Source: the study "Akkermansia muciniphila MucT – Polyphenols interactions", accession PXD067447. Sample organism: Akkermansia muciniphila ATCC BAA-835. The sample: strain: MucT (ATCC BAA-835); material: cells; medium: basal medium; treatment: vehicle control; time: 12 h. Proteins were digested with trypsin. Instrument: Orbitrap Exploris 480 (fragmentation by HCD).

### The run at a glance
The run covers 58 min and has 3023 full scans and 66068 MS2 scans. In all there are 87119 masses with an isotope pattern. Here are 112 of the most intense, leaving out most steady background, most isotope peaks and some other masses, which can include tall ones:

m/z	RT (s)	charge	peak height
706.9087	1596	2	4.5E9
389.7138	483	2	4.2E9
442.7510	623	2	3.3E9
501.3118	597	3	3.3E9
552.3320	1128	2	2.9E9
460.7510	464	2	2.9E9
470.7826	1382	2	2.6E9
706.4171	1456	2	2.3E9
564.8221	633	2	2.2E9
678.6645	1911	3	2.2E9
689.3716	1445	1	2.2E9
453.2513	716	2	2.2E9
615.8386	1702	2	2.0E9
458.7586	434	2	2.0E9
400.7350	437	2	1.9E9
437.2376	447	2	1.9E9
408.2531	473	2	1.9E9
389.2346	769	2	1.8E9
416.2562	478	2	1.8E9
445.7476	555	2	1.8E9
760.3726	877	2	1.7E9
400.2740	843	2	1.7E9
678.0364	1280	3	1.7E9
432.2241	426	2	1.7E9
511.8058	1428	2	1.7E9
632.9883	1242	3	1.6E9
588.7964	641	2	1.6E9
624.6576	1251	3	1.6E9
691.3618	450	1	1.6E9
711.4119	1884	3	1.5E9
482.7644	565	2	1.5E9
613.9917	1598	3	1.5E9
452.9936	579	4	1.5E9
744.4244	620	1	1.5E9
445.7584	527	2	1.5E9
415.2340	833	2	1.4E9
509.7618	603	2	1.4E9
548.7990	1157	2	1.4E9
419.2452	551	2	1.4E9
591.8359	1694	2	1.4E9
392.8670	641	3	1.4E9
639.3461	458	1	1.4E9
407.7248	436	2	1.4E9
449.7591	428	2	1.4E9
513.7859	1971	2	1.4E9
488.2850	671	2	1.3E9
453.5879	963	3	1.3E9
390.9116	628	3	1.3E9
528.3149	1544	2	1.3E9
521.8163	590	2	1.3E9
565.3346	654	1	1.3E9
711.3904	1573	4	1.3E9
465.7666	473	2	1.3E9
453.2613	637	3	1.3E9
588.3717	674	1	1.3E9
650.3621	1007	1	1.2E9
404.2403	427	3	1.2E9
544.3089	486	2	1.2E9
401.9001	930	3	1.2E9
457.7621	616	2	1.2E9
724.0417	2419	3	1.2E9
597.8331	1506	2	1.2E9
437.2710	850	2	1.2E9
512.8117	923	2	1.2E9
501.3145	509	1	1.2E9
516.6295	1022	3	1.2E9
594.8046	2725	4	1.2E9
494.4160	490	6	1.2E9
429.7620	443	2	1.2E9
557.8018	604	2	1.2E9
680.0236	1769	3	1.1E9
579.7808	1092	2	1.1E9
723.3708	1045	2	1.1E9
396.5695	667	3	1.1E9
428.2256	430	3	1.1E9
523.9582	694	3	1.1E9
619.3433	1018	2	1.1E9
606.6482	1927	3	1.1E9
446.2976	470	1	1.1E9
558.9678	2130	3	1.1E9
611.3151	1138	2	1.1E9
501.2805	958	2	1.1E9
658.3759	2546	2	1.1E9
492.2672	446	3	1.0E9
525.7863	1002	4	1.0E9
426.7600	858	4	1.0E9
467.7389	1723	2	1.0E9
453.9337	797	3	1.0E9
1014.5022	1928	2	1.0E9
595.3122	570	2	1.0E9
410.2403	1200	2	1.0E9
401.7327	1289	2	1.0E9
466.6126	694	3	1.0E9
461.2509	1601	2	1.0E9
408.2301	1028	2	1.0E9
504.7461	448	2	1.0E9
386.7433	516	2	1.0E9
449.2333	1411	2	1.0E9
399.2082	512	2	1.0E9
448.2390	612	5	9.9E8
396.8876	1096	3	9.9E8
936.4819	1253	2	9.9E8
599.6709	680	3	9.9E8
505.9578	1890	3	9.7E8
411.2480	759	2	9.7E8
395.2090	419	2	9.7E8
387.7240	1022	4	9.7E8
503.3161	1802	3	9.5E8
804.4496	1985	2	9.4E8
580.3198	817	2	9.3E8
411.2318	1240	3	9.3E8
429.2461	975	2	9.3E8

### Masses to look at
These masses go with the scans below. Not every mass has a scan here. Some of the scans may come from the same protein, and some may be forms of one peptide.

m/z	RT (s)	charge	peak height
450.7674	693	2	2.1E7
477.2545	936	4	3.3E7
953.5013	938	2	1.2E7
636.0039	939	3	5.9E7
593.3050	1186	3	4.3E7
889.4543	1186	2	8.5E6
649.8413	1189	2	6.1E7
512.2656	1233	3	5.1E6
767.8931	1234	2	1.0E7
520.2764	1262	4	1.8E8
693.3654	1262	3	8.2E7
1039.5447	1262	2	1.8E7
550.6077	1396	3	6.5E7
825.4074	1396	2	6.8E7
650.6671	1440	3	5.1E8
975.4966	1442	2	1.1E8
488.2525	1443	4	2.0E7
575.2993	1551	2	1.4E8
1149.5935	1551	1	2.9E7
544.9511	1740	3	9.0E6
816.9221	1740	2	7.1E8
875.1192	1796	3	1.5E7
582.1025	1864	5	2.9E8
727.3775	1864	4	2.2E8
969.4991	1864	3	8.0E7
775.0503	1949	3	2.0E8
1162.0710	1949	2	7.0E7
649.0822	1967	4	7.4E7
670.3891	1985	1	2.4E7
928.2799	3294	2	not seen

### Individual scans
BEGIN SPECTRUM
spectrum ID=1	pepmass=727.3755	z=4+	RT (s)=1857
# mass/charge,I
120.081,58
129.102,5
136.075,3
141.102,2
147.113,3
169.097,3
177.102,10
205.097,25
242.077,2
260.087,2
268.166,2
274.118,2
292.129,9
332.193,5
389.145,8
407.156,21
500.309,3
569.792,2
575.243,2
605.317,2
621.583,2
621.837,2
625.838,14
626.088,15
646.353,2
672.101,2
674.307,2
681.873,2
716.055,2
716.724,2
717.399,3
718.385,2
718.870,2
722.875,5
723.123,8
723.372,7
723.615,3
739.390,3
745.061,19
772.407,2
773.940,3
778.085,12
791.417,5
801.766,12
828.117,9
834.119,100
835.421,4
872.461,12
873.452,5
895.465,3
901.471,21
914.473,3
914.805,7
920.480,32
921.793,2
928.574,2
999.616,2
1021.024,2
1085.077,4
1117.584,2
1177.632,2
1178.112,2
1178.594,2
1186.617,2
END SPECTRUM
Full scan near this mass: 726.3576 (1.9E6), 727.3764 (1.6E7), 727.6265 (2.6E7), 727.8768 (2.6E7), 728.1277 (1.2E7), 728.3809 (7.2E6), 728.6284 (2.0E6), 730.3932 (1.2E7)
Candidate: FGSDPAVSQERADIAAYEAAVRAAKGQK, probability 99%
Ions assigned: {"120.081": "immonium F", "129.102": "y1-H2O", "136.075": "immonium Y", "141.102": "internal PA-CO", "147.113": "y1", "169.097": "internal PA", "177.102": "a2", "205.097": "b2", "242.077": "internal GSD-H2O", "260.087": "internal GSD", "268.166": "internal PAV", "274.118": "b3-H2O", "292.129": "b3", "332.193": "y3", "389.145": "b4-H2O", "407.156": "b4", "500.309": "y10++", "575.243": "b6", "646.353": "y12++", "674.307": "b7", "681.873": "y13++", "716.055": "y20+++", "717.399": "y14++", "722.875": "parent-H2O++++", "723.123": "parent-NH3++++", "723.372": "parent-NH3++++ isotope", "745.061": "y21+++", "773.940": "y15++", "778.085": "y22+++", "801.766": "y23+++", "834.119": "y24+++", "872.461": "y25+++", "901.471": "y26+++", "920.480": "y27+++", "928.574": "y9", "999.616": "y10"}

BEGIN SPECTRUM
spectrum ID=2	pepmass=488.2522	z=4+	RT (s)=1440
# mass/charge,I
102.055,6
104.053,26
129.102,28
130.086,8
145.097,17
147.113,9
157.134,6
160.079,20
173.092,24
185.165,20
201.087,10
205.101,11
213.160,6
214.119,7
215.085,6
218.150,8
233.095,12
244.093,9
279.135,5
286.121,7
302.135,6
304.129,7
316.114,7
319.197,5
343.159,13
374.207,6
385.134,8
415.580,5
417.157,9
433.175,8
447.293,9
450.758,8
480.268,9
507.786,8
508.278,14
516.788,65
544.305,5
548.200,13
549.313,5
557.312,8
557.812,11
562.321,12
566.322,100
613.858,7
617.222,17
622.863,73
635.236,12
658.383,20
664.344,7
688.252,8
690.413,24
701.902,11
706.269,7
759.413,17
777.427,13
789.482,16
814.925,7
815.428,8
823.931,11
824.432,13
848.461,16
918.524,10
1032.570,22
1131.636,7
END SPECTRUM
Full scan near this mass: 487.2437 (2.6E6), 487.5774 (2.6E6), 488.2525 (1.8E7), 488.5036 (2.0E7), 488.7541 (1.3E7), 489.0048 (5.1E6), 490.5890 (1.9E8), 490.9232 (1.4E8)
Candidate: MTAEDSALVNEVKDKTAK, probability 99%
Ions assigned: {"102.055": "immonium E", "104.053": "immonium M", "129.102": "y1-H2O", "130.086": "y1-NH3", "145.097": "internal TA-CO", "147.113": "y1", "173.092": "internal TA", "185.165": "internal LV-CO", "201.087": "internal AE", "205.101": "a2", "213.160": "internal LV", "214.119": "internal VN", "215.085": "b2-H2O", "218.150": "y2", "233.095": "b2", "244.093": "internal NE", "286.121": "b3-H2O", "302.135": "internal TAE", "304.129": "b3", "316.114": "internal AED", "319.197": "y3", "343.159": "internal VNE", "415.580": "y11+++", "433.175": "b4", "447.293": "y4", "450.758": "y8-H2O++", "507.786": "y9-H2O++", "508.278": "y9-NH3++", "516.788": "y9++", "544.305": "y5-H2O", "548.200": "b5", "557.312": "y10-H2O++", "557.812": "y10-NH3++", "562.321": "y5", "566.322": "y10++", "613.858": "y11-H2O++", "617.222": "b6-H2O", "622.863": "y11++", "635.236": "b6", "658.383": "y12++", "688.252": "b7-H2O", "690.413": "y6", "701.902": "y13++", "706.269": "b7", "759.413": "y14++", "789.482": "y7", "814.925": "y15-H2O++", "815.428": "y15-NH3++", "823.931": "y15++", "824.432": "y15++ isotope", "918.524": "y8", "1032.570": "y9", "1131.636": "y10"}

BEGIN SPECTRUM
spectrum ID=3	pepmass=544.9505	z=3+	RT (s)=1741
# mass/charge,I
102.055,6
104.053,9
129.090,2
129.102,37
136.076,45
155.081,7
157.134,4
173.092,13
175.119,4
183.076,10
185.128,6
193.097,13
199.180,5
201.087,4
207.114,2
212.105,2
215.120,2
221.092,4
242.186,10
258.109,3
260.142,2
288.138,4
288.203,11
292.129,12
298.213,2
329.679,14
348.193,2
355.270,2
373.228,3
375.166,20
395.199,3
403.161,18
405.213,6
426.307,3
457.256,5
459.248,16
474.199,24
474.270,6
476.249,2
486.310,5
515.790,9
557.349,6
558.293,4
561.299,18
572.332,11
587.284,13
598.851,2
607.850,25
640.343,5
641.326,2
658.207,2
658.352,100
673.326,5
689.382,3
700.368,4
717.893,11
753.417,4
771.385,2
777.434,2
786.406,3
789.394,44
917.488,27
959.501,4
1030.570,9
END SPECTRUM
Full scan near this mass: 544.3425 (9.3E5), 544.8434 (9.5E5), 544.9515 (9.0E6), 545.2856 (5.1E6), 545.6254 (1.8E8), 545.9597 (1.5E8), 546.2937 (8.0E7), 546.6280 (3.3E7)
Candidate: AGSQYVQLLDTPANR, probability 90%
Ions assigned: {"136.076": "immonium Y", "175.119": "y1", "457.256": "y4", "558.293": "y5", "673.326": "y6", "700.368": "y12-H2O++", "786.406": "y7"}
Probable co-eluting peptide: EAGYALIKMPSGEIR [z=3] - b2 201.087, b3 258.109, y2 288.203, y4 474.270, y5 561.299, y6 658.352, y7 789.394, y8 917.488, y9 1030.570

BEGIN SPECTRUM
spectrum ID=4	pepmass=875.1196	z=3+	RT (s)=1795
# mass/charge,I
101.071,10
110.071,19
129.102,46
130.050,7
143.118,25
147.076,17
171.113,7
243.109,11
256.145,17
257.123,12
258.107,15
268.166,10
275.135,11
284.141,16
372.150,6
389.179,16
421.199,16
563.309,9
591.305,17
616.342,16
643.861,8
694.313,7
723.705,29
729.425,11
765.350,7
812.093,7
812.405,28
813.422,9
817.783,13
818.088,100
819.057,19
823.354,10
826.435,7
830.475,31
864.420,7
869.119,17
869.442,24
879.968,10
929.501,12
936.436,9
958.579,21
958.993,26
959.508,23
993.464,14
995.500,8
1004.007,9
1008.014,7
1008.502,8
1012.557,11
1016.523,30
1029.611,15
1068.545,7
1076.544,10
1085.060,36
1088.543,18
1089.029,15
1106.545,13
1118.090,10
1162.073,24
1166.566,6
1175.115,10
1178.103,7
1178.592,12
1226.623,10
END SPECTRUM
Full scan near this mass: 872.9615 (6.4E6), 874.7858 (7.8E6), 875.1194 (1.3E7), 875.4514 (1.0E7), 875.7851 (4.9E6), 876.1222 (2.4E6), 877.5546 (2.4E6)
Candidate: TAKFGSDPAVSQERADIAAYEAAVR, probability 55%
Ions assigned: {"101.071": "immonium Q", "869.119": "parent-H2O+++", "869.442": "parent-NH3+++", "958.993": "y18++", "1008.014": "y19-NH3++", "1016.523": "y19++", "1088.543": "y21++", "1162.073": "y22++", "1166.566": "b23-H2O++"}

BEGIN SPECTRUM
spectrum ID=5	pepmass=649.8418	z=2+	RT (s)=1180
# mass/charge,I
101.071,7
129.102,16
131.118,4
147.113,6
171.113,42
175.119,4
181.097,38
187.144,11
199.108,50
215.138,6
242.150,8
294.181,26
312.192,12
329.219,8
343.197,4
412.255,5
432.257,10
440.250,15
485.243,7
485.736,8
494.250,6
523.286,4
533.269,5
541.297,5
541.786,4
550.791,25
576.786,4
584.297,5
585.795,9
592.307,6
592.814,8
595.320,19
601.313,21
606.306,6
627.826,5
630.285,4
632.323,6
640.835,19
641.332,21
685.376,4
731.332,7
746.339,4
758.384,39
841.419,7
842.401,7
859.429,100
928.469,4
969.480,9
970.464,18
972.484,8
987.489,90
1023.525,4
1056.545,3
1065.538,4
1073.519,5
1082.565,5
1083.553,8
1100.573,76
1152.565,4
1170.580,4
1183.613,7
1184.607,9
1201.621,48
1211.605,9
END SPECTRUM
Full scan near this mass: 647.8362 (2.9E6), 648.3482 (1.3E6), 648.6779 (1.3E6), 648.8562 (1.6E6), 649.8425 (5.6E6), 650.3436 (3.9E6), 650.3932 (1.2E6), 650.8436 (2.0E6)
Candidate: LPTGASGNSEPLR, probability 75%
Ions assigned: {"175.119": "y1", "294.181": "b3-H2O", "312.192": "b3", "412.255": "a5", "440.250": "b5", "485.243": "y10-H2O++", "485.736": "y10-NH3++", "494.250": "y10++", "584.297": "b7", "640.835": "parent-H2O++", "641.332": "parent-NH3++", "841.419": "y8-H2O", "842.401": "y8-NH3", "859.429": "y8", "969.480": "y10-H2O", "970.464": "y10-NH3", "987.489": "y10"}

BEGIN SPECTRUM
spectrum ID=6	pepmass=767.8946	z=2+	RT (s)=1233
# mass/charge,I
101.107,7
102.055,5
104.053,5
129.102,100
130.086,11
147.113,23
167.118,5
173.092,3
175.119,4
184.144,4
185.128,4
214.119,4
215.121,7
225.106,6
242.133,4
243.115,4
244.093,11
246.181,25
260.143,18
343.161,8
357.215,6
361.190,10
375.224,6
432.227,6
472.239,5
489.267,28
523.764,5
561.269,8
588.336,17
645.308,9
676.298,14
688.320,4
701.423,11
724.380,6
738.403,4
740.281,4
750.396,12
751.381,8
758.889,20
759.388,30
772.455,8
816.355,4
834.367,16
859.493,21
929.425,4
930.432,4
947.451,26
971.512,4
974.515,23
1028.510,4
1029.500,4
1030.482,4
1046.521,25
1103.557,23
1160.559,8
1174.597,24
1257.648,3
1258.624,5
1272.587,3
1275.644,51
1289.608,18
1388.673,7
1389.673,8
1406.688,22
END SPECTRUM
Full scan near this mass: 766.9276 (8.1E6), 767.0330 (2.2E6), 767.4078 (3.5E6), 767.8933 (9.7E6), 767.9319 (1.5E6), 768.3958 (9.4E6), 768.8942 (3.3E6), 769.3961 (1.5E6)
Candidate: KMTAEDSALVNEVK, probability 99%
Ions assigned: {"101.107": "a1", "102.055": "immonium E", "104.053": "immonium M", "129.102": "y1-H2O", "130.086": "y1-NH3", "147.113": "y1", "173.092": "internal TA", "185.128": "internal AL", "214.119": "internal VN", "242.133": "b2-H2O", "243.115": "b2-NH3", "244.093": "internal NE", "246.181": "y2", "260.143": "b2", "343.161": "internal VNE", "357.215": "y3-H2O", "361.190": "b3", "375.224": "y3", "432.227": "b4", "472.239": "y4-NH3", "489.267": "y4", "523.764": "b10++", "561.269": "b5", "588.336": "y5", "645.308": "b12++", "676.298": "b6", "701.423": "y6", "758.889": "parent-H2O++", "759.388": "parent-H2O++ isotope", "772.455": "y7", "816.355": "b8-H2O", "834.367": "b8", "859.493": "y8", "930.432": "b9-NH3", "947.451": "b9", "974.515": "y9", "1028.510": "b10-H2O", "1029.500": "b10-NH3", "1046.521": "b10", "1103.557": "y10", "1160.559": "b11", "1174.597": "y11", "1258.624": "y12-NH3", "1272.587": "b12-NH3", "1275.644": "y12", "1289.608": "b12", "1388.673": "b13", "1389.673": "b13 isotope", "1406.688": "y13"}

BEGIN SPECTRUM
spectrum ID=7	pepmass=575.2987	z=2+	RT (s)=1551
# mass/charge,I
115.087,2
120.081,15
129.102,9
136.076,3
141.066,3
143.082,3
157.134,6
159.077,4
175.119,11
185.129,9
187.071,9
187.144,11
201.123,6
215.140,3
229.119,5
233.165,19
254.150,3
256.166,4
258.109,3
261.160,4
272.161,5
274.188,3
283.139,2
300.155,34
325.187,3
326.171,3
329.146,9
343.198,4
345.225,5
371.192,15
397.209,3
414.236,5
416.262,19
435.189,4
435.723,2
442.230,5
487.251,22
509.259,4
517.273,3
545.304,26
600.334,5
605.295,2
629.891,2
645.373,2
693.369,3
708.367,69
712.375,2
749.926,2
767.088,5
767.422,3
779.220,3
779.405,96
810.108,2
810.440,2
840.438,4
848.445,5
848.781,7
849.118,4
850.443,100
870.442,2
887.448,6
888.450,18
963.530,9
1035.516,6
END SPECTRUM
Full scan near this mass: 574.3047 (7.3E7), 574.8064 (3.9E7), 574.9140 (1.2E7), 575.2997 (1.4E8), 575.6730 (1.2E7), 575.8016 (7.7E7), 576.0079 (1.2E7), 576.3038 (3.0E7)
Candidate: ADIAAYEAAVR, probability 99%
Ions assigned: {"115.087": "internal AA-CO", "136.076": "immonium Y", "143.082": "internal AA", "157.134": "internal IA-CO", "159.077": "a2", "175.119": "y1", "185.129": "internal IA", "187.071": "b2", "201.123": "internal DI-CO", "229.119": "internal DI", "256.166": "internal IAA", "272.161": "a3", "274.188": "y2", "300.155": "b3", "343.198": "a4", "345.225": "y3", "371.192": "b4", "414.236": "a5", "416.262": "y4", "435.189": "internal AAYE", "442.230": "b5", "545.304": "y5", "605.295": "b6", "708.367": "y6", "779.405": "y7", "850.443": "y8", "963.530": "y9"}

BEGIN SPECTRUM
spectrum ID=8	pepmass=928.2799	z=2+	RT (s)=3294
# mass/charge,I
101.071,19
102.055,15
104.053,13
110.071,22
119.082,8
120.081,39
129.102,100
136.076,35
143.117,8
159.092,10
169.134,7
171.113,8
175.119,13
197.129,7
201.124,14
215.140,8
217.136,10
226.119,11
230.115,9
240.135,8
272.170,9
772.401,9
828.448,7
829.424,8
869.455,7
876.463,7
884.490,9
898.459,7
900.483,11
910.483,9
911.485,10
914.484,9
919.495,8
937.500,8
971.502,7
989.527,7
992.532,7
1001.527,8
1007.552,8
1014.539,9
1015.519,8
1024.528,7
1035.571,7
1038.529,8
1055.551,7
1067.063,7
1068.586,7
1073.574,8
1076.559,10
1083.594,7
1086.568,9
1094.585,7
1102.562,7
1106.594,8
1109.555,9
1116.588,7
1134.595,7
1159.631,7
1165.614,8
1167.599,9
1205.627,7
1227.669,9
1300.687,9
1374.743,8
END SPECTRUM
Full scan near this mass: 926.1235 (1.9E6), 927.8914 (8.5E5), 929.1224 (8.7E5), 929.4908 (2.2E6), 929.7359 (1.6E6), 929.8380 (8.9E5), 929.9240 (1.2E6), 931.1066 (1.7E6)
Candidate: unassigned

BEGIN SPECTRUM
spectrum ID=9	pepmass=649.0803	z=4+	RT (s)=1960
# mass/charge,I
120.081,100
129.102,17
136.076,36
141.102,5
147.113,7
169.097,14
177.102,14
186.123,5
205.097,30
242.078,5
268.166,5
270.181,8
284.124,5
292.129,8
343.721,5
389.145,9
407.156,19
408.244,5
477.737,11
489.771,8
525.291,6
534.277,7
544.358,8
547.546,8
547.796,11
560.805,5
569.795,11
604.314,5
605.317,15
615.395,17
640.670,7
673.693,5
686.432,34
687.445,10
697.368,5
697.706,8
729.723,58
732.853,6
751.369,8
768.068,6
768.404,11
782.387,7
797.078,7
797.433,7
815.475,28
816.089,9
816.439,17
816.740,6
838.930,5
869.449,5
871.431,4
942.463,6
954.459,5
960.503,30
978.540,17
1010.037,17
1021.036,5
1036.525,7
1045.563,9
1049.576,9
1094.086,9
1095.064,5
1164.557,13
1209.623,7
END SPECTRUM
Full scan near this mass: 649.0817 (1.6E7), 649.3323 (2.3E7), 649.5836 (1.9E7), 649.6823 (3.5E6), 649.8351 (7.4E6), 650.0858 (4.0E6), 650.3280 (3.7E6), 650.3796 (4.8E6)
Candidate: FGSDPAVSQERADIAAYEAAIRGAK, probability 50%; alternatively FGSDPAVSQERADIAAYEAAVRAAK, probability 40%
Ions assigned (top candidate): {"120.081": "immonium F", "129.102": "y1-H2O", "136.076": "immonium Y", "141.102": "internal PA-CO", "147.113": "y1", "169.097": "internal PA", "177.102": "a2", "205.097": "b2", "268.166": "internal PAV", "284.124": "internal DPA", "292.129": "b3", "343.721": "y7++", "389.145": "b4-H2O", "407.156": "b4", "408.244": "y8++", "489.771": "y9++", "525.291": "y10++", "544.358": "y5", "560.805": "y11++", "615.395": "y6", "640.670": "y18+++", "673.693": "y19+++", "686.432": "y7", "697.368": "y20+++", "697.706": "y20+++ isotope", "729.723": "y21+++", "768.068": "y22+++", "768.404": "y22+++ isotope", "797.078": "y23+++", "815.475": "y8", "816.089": "y24+++", "960.503": "y18++", "978.540": "y9", "1010.037": "y19++", "1045.563": "y20++", "1049.576": "y10", "1094.086": "y21++"}

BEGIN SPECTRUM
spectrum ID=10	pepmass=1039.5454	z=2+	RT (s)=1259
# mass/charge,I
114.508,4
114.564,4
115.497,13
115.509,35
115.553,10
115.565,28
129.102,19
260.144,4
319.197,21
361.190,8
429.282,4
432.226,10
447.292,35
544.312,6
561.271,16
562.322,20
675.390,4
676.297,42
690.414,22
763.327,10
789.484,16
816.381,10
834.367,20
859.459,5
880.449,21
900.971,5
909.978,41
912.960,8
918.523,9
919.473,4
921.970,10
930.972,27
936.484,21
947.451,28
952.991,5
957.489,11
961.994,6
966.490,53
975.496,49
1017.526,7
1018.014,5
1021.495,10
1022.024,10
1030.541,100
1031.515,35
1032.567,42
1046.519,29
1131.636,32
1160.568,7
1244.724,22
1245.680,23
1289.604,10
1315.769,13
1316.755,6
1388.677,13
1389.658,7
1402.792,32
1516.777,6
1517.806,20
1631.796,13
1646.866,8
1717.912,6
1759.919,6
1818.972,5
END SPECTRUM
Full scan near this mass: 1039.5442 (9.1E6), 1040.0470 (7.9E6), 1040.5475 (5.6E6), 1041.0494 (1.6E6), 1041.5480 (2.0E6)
Compared with scan 2, the neutral mass is about 128.10 Da heavier. Recurring here: scan 2's y3, y4, y5, y6, y7, y8, y9 and y10. Shifted by that mass: scan 2's b2 to 361.190 (b3 here), b3 to 432.226 (b4 here), b4 to 561.271 (b5 here), b5 to 676.297 (b6 here), b6 to 763.327 (b7 here).
Candidate: KMTAEDSALVNEVKDKTAK, probability 99%
Ions assigned: {"129.102": "y1-H2O", "260.144": "b2", "319.197": "y3", "361.190": "b3", "429.282": "y4-H2O", "432.226": "b4", "447.292": "y4", "544.312": "y5-H2O", "561.271": "b5", "562.322": "y5", "676.297": "b6", "690.414": "y6", "763.327": "b7", "789.484": "y7", "834.367": "b8", "859.459": "y16++", "880.449": "b16++", "900.971": "y17-H2O++", "909.978": "y17++", "918.523": "y8", "921.970": "b17-H2O++", "930.972": "b17++", "947.451": "b9", "957.489": "b18-H2O++", "966.490": "b18++", "975.496": "y18++", "1030.541": "parent-H2O++", "1032.567": "y9", "1046.519": "b10", "1131.636": "y10", "1160.568": "b11", "1244.724": "y11", "1289.604": "b12", "1315.769": "y12", "1388.677": "b13", "1402.792": "y13", "1516.777": "b14", "1517.806": "y14", "1631.796": "b15", "1646.866": "y15", "1717.912": "y16"}

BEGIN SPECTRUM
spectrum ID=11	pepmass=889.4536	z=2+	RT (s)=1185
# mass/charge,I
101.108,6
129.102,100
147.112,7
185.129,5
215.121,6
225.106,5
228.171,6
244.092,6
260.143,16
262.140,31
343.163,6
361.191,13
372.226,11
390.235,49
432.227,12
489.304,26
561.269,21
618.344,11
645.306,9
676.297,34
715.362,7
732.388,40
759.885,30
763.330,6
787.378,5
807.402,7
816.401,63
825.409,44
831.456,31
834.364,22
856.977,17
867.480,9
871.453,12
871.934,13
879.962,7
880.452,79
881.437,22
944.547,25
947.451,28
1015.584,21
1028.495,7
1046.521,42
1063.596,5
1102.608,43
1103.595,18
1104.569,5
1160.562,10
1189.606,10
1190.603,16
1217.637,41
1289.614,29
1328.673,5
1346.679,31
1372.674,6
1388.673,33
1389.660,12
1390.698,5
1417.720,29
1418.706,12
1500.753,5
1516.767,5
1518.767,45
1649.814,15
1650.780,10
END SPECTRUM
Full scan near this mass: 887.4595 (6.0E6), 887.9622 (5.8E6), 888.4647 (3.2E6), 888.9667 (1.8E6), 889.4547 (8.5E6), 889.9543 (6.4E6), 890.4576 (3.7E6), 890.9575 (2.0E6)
Against scan 6, this peptide measures about 243.12 Da heavier. Shared peaks include that scan's b8, b9, b10, b11, b12, b12++, b13 and y1. Moved by the same mass: scan 6's y2 to 489.304 (y4 here), y3 to 618.344 (y5 here), y4 to 732.388 (y6 here), y5 to 831.456 (y7 here), y6 to 944.547 (y8 here).
Candidate: KMTAEDSALVNEVKDK, probability 99%
Ions assigned: {"101.108": "a1", "129.102": "y1-H2O", "147.112": "y1", "185.129": "internal AL", "228.171": "internal VK", "244.092": "internal NE", "260.143": "b2", "262.140": "y2", "343.163": "internal VNE", "361.191": "b3", "372.226": "y3-H2O", "390.235": "y3", "432.227": "b4", "489.304": "y4", "561.269": "b5", "618.344": "y5", "645.306": "b12++", "676.297": "b6", "715.362": "y6-NH3", "732.388": "y6", "759.885": "y14++", "763.330": "b7", "807.402": "b15-H2O++", "816.401": "b15++", "825.409": "y15++", "831.456": "y7", "834.364": "b8", "880.452": "parent-H2O++", "944.547": "y8", "947.451": "b9", "1015.584": "y9", "1046.521": "b10", "1102.608": "y10", "1160.562": "b11", "1217.637": "y11", "1289.614": "b12", "1328.673": "y12-H2O", "1346.679": "y12", "1388.673": "b13", "1417.720": "y13", "1500.753": "y14-H2O", "1516.767": "b14", "1518.767": "y14", "1649.814": "y15"}

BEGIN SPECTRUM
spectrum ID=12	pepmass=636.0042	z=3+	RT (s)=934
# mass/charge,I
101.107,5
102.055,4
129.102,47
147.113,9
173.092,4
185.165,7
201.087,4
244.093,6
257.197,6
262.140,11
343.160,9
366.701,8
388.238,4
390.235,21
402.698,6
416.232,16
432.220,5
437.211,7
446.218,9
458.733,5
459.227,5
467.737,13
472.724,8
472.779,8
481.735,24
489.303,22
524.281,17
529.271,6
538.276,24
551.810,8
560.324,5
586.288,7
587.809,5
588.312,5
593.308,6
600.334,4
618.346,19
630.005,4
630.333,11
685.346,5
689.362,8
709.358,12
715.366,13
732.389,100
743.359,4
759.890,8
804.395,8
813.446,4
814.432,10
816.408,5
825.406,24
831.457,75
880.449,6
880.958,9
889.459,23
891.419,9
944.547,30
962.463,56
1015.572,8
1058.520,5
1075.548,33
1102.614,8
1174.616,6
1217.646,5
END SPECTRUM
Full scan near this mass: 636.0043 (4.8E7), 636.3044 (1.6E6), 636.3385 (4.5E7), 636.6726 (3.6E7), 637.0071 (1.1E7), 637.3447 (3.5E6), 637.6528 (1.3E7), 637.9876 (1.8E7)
Against scan 11, this peptide measures about 128.10 Da heavier. Shared peaks include scan 11's y6, y7, y8, y9, y10, y11, y14++ and y15++. Moved by the same mass: scan 11's b2 to 388.238 (b3 here), b4 to 560.324 (b5 here), b5 to 689.362 (b6 here), b6 to 804.395 (b7 here), b7 to 891.419 (b8 here).
Candidate: KKMTAEDSALVNEVKDK, probability 99%
Ions assigned: {"101.107": "a1", "102.055": "immonium E", "129.102": "b2++", "147.113": "y1", "173.092": "internal TA", "201.087": "internal AE", "244.093": "internal NE", "257.197": "b2", "262.140": "y2", "343.160": "internal VNE", "366.701": "y6++", "388.238": "b3", "390.235": "y3", "402.698": "b7++", "416.232": "y7++", "437.211": "b8-H2O++", "446.218": "b8++", "472.724": "b9-H2O++", "472.779": "y8++", "481.735": "b9++", "489.303": "y4", "529.271": "b10-H2O++", "538.276": "b10++", "551.810": "y10++", "560.324": "b5", "587.809": "b11++", "588.312": "b11++ isotope", "593.308": "y16+++", "600.334": "y5-H2O", "618.346": "y5", "630.005": "parent-H2O+++", "630.333": "parent-NH3+++", "689.362": "b6", "709.358": "b13++", "715.366": "y6-NH3", "732.389": "y6", "759.890": "y14++", "804.395": "b7", "813.446": "y7-H2O", "814.432": "y7-NH3", "816.408": "y15-H2O++", "825.406": "y15++", "831.457": "y7", "880.449": "b16++", "880.958": "b16++ isotope", "889.459": "y16++", "891.419": "b8", "944.547": "y8", "962.463": "b9", "1015.572": "y9", "1058.520": "b10-NH3", "1075.548": "b10", "1102.614": "y10", "1174.616": "b11", "1217.646": "y11"}

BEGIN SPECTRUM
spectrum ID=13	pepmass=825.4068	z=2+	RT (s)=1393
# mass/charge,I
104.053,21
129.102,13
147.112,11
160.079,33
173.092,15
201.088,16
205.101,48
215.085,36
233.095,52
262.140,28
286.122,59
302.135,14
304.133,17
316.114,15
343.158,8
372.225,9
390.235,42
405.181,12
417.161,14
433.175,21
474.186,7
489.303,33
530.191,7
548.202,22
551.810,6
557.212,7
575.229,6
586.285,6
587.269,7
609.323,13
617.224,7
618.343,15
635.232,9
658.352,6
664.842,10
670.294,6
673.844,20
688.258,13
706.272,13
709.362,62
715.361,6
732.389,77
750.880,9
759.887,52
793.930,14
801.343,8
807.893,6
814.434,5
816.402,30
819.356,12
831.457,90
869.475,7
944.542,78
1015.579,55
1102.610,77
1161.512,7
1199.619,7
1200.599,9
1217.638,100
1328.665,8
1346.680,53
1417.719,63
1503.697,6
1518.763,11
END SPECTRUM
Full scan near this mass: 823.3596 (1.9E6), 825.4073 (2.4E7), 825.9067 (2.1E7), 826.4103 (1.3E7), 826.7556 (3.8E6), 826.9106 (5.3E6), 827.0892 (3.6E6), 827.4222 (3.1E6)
Against scan 11, this peptide measures about 128.09 Da lighter. Shared peaks include scan 11's y8, y9, y10, y11, y12, y13, y14 and y14++. Shifted by that mass: scan 11's b3 to 233.095 (b2 here), b4 to 304.133 (b3 here), b5 to 433.175 (b4 here), b6 to 548.202 (b5 here), b7 to 635.232 (b6 here).
Candidate: MTAEDSALVNEVKDK, probability 99%
Ions assigned: {"104.053": "immonium M", "129.102": "y1-H2O", "147.112": "y1", "173.092": "internal TA", "201.088": "internal AE", "205.101": "a2", "215.085": "b2-H2O", "233.095": "b2", "262.140": "y2", "286.122": "b3-H2O", "302.135": "internal TAE", "304.133": "b3", "316.114": "internal AED", "372.225": "y3-H2O", "390.235": "y3", "405.181": "a4", "417.161": "internal TAED", "433.175": "b4", "489.303": "y4", "530.191": "b5-H2O", "548.202": "b5", "551.810": "y10++", "609.323": "y11++", "617.224": "b6-H2O", "618.343": "y5", "635.232": "b6", "664.842": "y12-H2O++", "673.844": "y12++", "688.258": "b7-H2O", "706.272": "b7", "709.362": "y13++", "715.361": "y6-NH3", "732.389": "y6", "750.880": "y14-H2O++", "759.887": "y14++", "801.343": "b8-H2O", "814.434": "y7-NH3", "816.402": "parent-H2O++", "819.356": "b8", "831.457": "y7", "944.542": "y8", "1015.579": "y9", "1102.610": "y10", "1161.512": "b11", "1199.619": "y11-H2O", "1217.638": "y11", "1328.665": "y12-H2O", "1346.680": "y12", "1417.719": "y13", "1503.697": "b14", "1518.763": "y14"}

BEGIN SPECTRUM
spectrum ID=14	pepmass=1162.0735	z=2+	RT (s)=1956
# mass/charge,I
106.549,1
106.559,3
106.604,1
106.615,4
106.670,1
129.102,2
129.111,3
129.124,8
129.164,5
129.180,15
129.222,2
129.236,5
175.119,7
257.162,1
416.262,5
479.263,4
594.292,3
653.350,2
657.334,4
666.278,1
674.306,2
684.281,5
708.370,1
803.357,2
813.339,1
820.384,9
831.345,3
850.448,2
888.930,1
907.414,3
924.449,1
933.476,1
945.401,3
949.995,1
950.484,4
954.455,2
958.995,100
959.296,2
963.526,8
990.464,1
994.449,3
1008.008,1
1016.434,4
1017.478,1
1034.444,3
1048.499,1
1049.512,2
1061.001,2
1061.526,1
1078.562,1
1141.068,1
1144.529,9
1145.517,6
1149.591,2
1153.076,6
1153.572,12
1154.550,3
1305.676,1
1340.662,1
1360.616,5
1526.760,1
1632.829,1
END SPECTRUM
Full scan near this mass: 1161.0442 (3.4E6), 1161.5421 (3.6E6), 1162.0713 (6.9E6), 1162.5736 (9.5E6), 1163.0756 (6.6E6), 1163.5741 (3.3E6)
Compared with scan 7, the neutral mass is about 1173.55 Da heavier. Recurring here: scan 7's y1, y4, y6, y8 and y9. Shifted by that mass: that scan's b2 to 1360.616 (b13 here).
Candidate: FGSDPAVSQERADIAAYEAAVR, probability 90%
Ions assigned: {"175.119": "y1", "257.162": "y2-NH3", "416.262": "y4", "653.350": "y12++", "708.370": "y6", "850.448": "y8", "949.995": "y18-H2O++", "950.484": "y18-NH3++", "958.995": "y18++", "963.526": "y9", "1061.526": "y10-NH3", "1078.562": "y10", "1149.591": "y11", "1153.076": "parent-H2O++", "1153.572": "parent-H2O++ isotope", "1360.616": "b13"}

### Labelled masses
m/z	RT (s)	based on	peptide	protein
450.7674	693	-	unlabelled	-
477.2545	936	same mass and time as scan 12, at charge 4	KKMTAEDSALVNEVKDK	Tetratricopeptide TPR_2 repeat protein (B2UP12)
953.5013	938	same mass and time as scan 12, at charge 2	KKMTAEDSALVNEVKDK	Tetratricopeptide TPR_2 repeat protein (B2UP12)
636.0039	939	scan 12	KKMTAEDSALVNEVKDK	Tetratricopeptide TPR_2 repeat protein (B2UP12)
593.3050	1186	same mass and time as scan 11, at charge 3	KMTAEDSALVNEVKDK	Tetratricopeptide TPR_2 repeat protein (B2UP12)
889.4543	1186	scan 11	KMTAEDSALVNEVKDK	Tetratricopeptide TPR_2 repeat protein (B2UP12)
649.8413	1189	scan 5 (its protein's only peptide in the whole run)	LPTGASGNSEPLR (uncertain)	Uncharacterized protein (A0AAP8NKC3), if the peptide is right (rests on one peptide)
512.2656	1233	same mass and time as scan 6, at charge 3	KMTAEDSALVNEVK	Tetratricopeptide TPR_2 repeat protein (B2UP12)
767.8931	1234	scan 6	KMTAEDSALVNEVK	Tetratricopeptide TPR_2 repeat protein (B2UP12)
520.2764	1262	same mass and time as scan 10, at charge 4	KMTAEDSALVNEVKDKTAK	Tetratricopeptide TPR_2 repeat protein (B2UP12)
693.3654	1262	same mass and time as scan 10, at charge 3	KMTAEDSALVNEVKDKTAK	Tetratricopeptide TPR_2 repeat protein (B2UP12)
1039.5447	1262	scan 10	KMTAEDSALVNEVKDKTAK	Tetratricopeptide TPR_2 repeat protein (B2UP12)
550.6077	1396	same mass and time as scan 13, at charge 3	MTAEDSALVNEVKDK	Tetratricopeptide TPR_2 repeat protein (B2UP12)
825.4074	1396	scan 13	MTAEDSALVNEVKDK	Tetratricopeptide TPR_2 repeat protein (B2UP12)
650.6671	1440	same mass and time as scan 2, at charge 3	MTAEDSALVNEVKDKTAK	Tetratricopeptide TPR_2 repeat protein (B2UP12)
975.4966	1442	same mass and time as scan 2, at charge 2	MTAEDSALVNEVKDKTAK	Tetratricopeptide TPR_2 repeat protein (B2UP12)
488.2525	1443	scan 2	MTAEDSALVNEVKDKTAK	Tetratricopeptide TPR_2 repeat protein (B2UP12)
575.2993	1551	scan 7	ADIAAYEAAVR	Tetratricopeptide TPR_2 repeat protein (B2UP12)
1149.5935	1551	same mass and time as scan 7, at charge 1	ADIAAYEAAVR	Tetratricopeptide TPR_2 repeat protein (B2UP12)
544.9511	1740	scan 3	AGSQYVQLLDTPANR	Tetratricopeptide TPR_2 repeat protein (B2UP12)
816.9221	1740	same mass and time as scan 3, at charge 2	AGSQYVQLLDTPANR	Tetratricopeptide TPR_2 repeat protein (B2UP12)
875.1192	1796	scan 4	TAKFGSDPAVSQERADIAAYEAAVR (uncertain)	Tetratricopeptide TPR_2 repeat protein (B2UP12), if the peptide is right
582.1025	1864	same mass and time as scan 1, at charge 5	FGSDPAVSQERADIAAYEAAVRAAKGQK	Tetratricopeptide TPR_2 repeat protein (B2UP12)
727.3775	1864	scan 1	FGSDPAVSQERADIAAYEAAVRAAKGQK	Tetratricopeptide TPR_2 repeat protein (B2UP12)
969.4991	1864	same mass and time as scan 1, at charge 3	FGSDPAVSQERADIAAYEAAVRAAKGQK	Tetratricopeptide TPR_2 repeat protein (B2UP12)
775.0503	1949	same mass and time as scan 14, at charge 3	FGSDPAVSQERADIAAYEAAVR	Tetratricopeptide TPR_2 repeat protein (B2UP12)
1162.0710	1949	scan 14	FGSDPAVSQERADIAAYEAAVR	Tetratricopeptide TPR_2 repeat protein (B2UP12)
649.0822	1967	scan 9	FGSDPAVSQERADIAAYEAAIRGAK (only a guess)	-
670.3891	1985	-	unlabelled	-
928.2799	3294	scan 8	unlabelled	-

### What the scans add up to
- Scans 1, 2, 3, 6, 7, 10, 11, 12, 13 and 14: 10 peptides of Tetratricopeptide TPR_2 repeat protein (Amuc_0544, B2UP12). These scans cover residues 1015-1077 of its 1077 residues. Scan 4 may belong here too.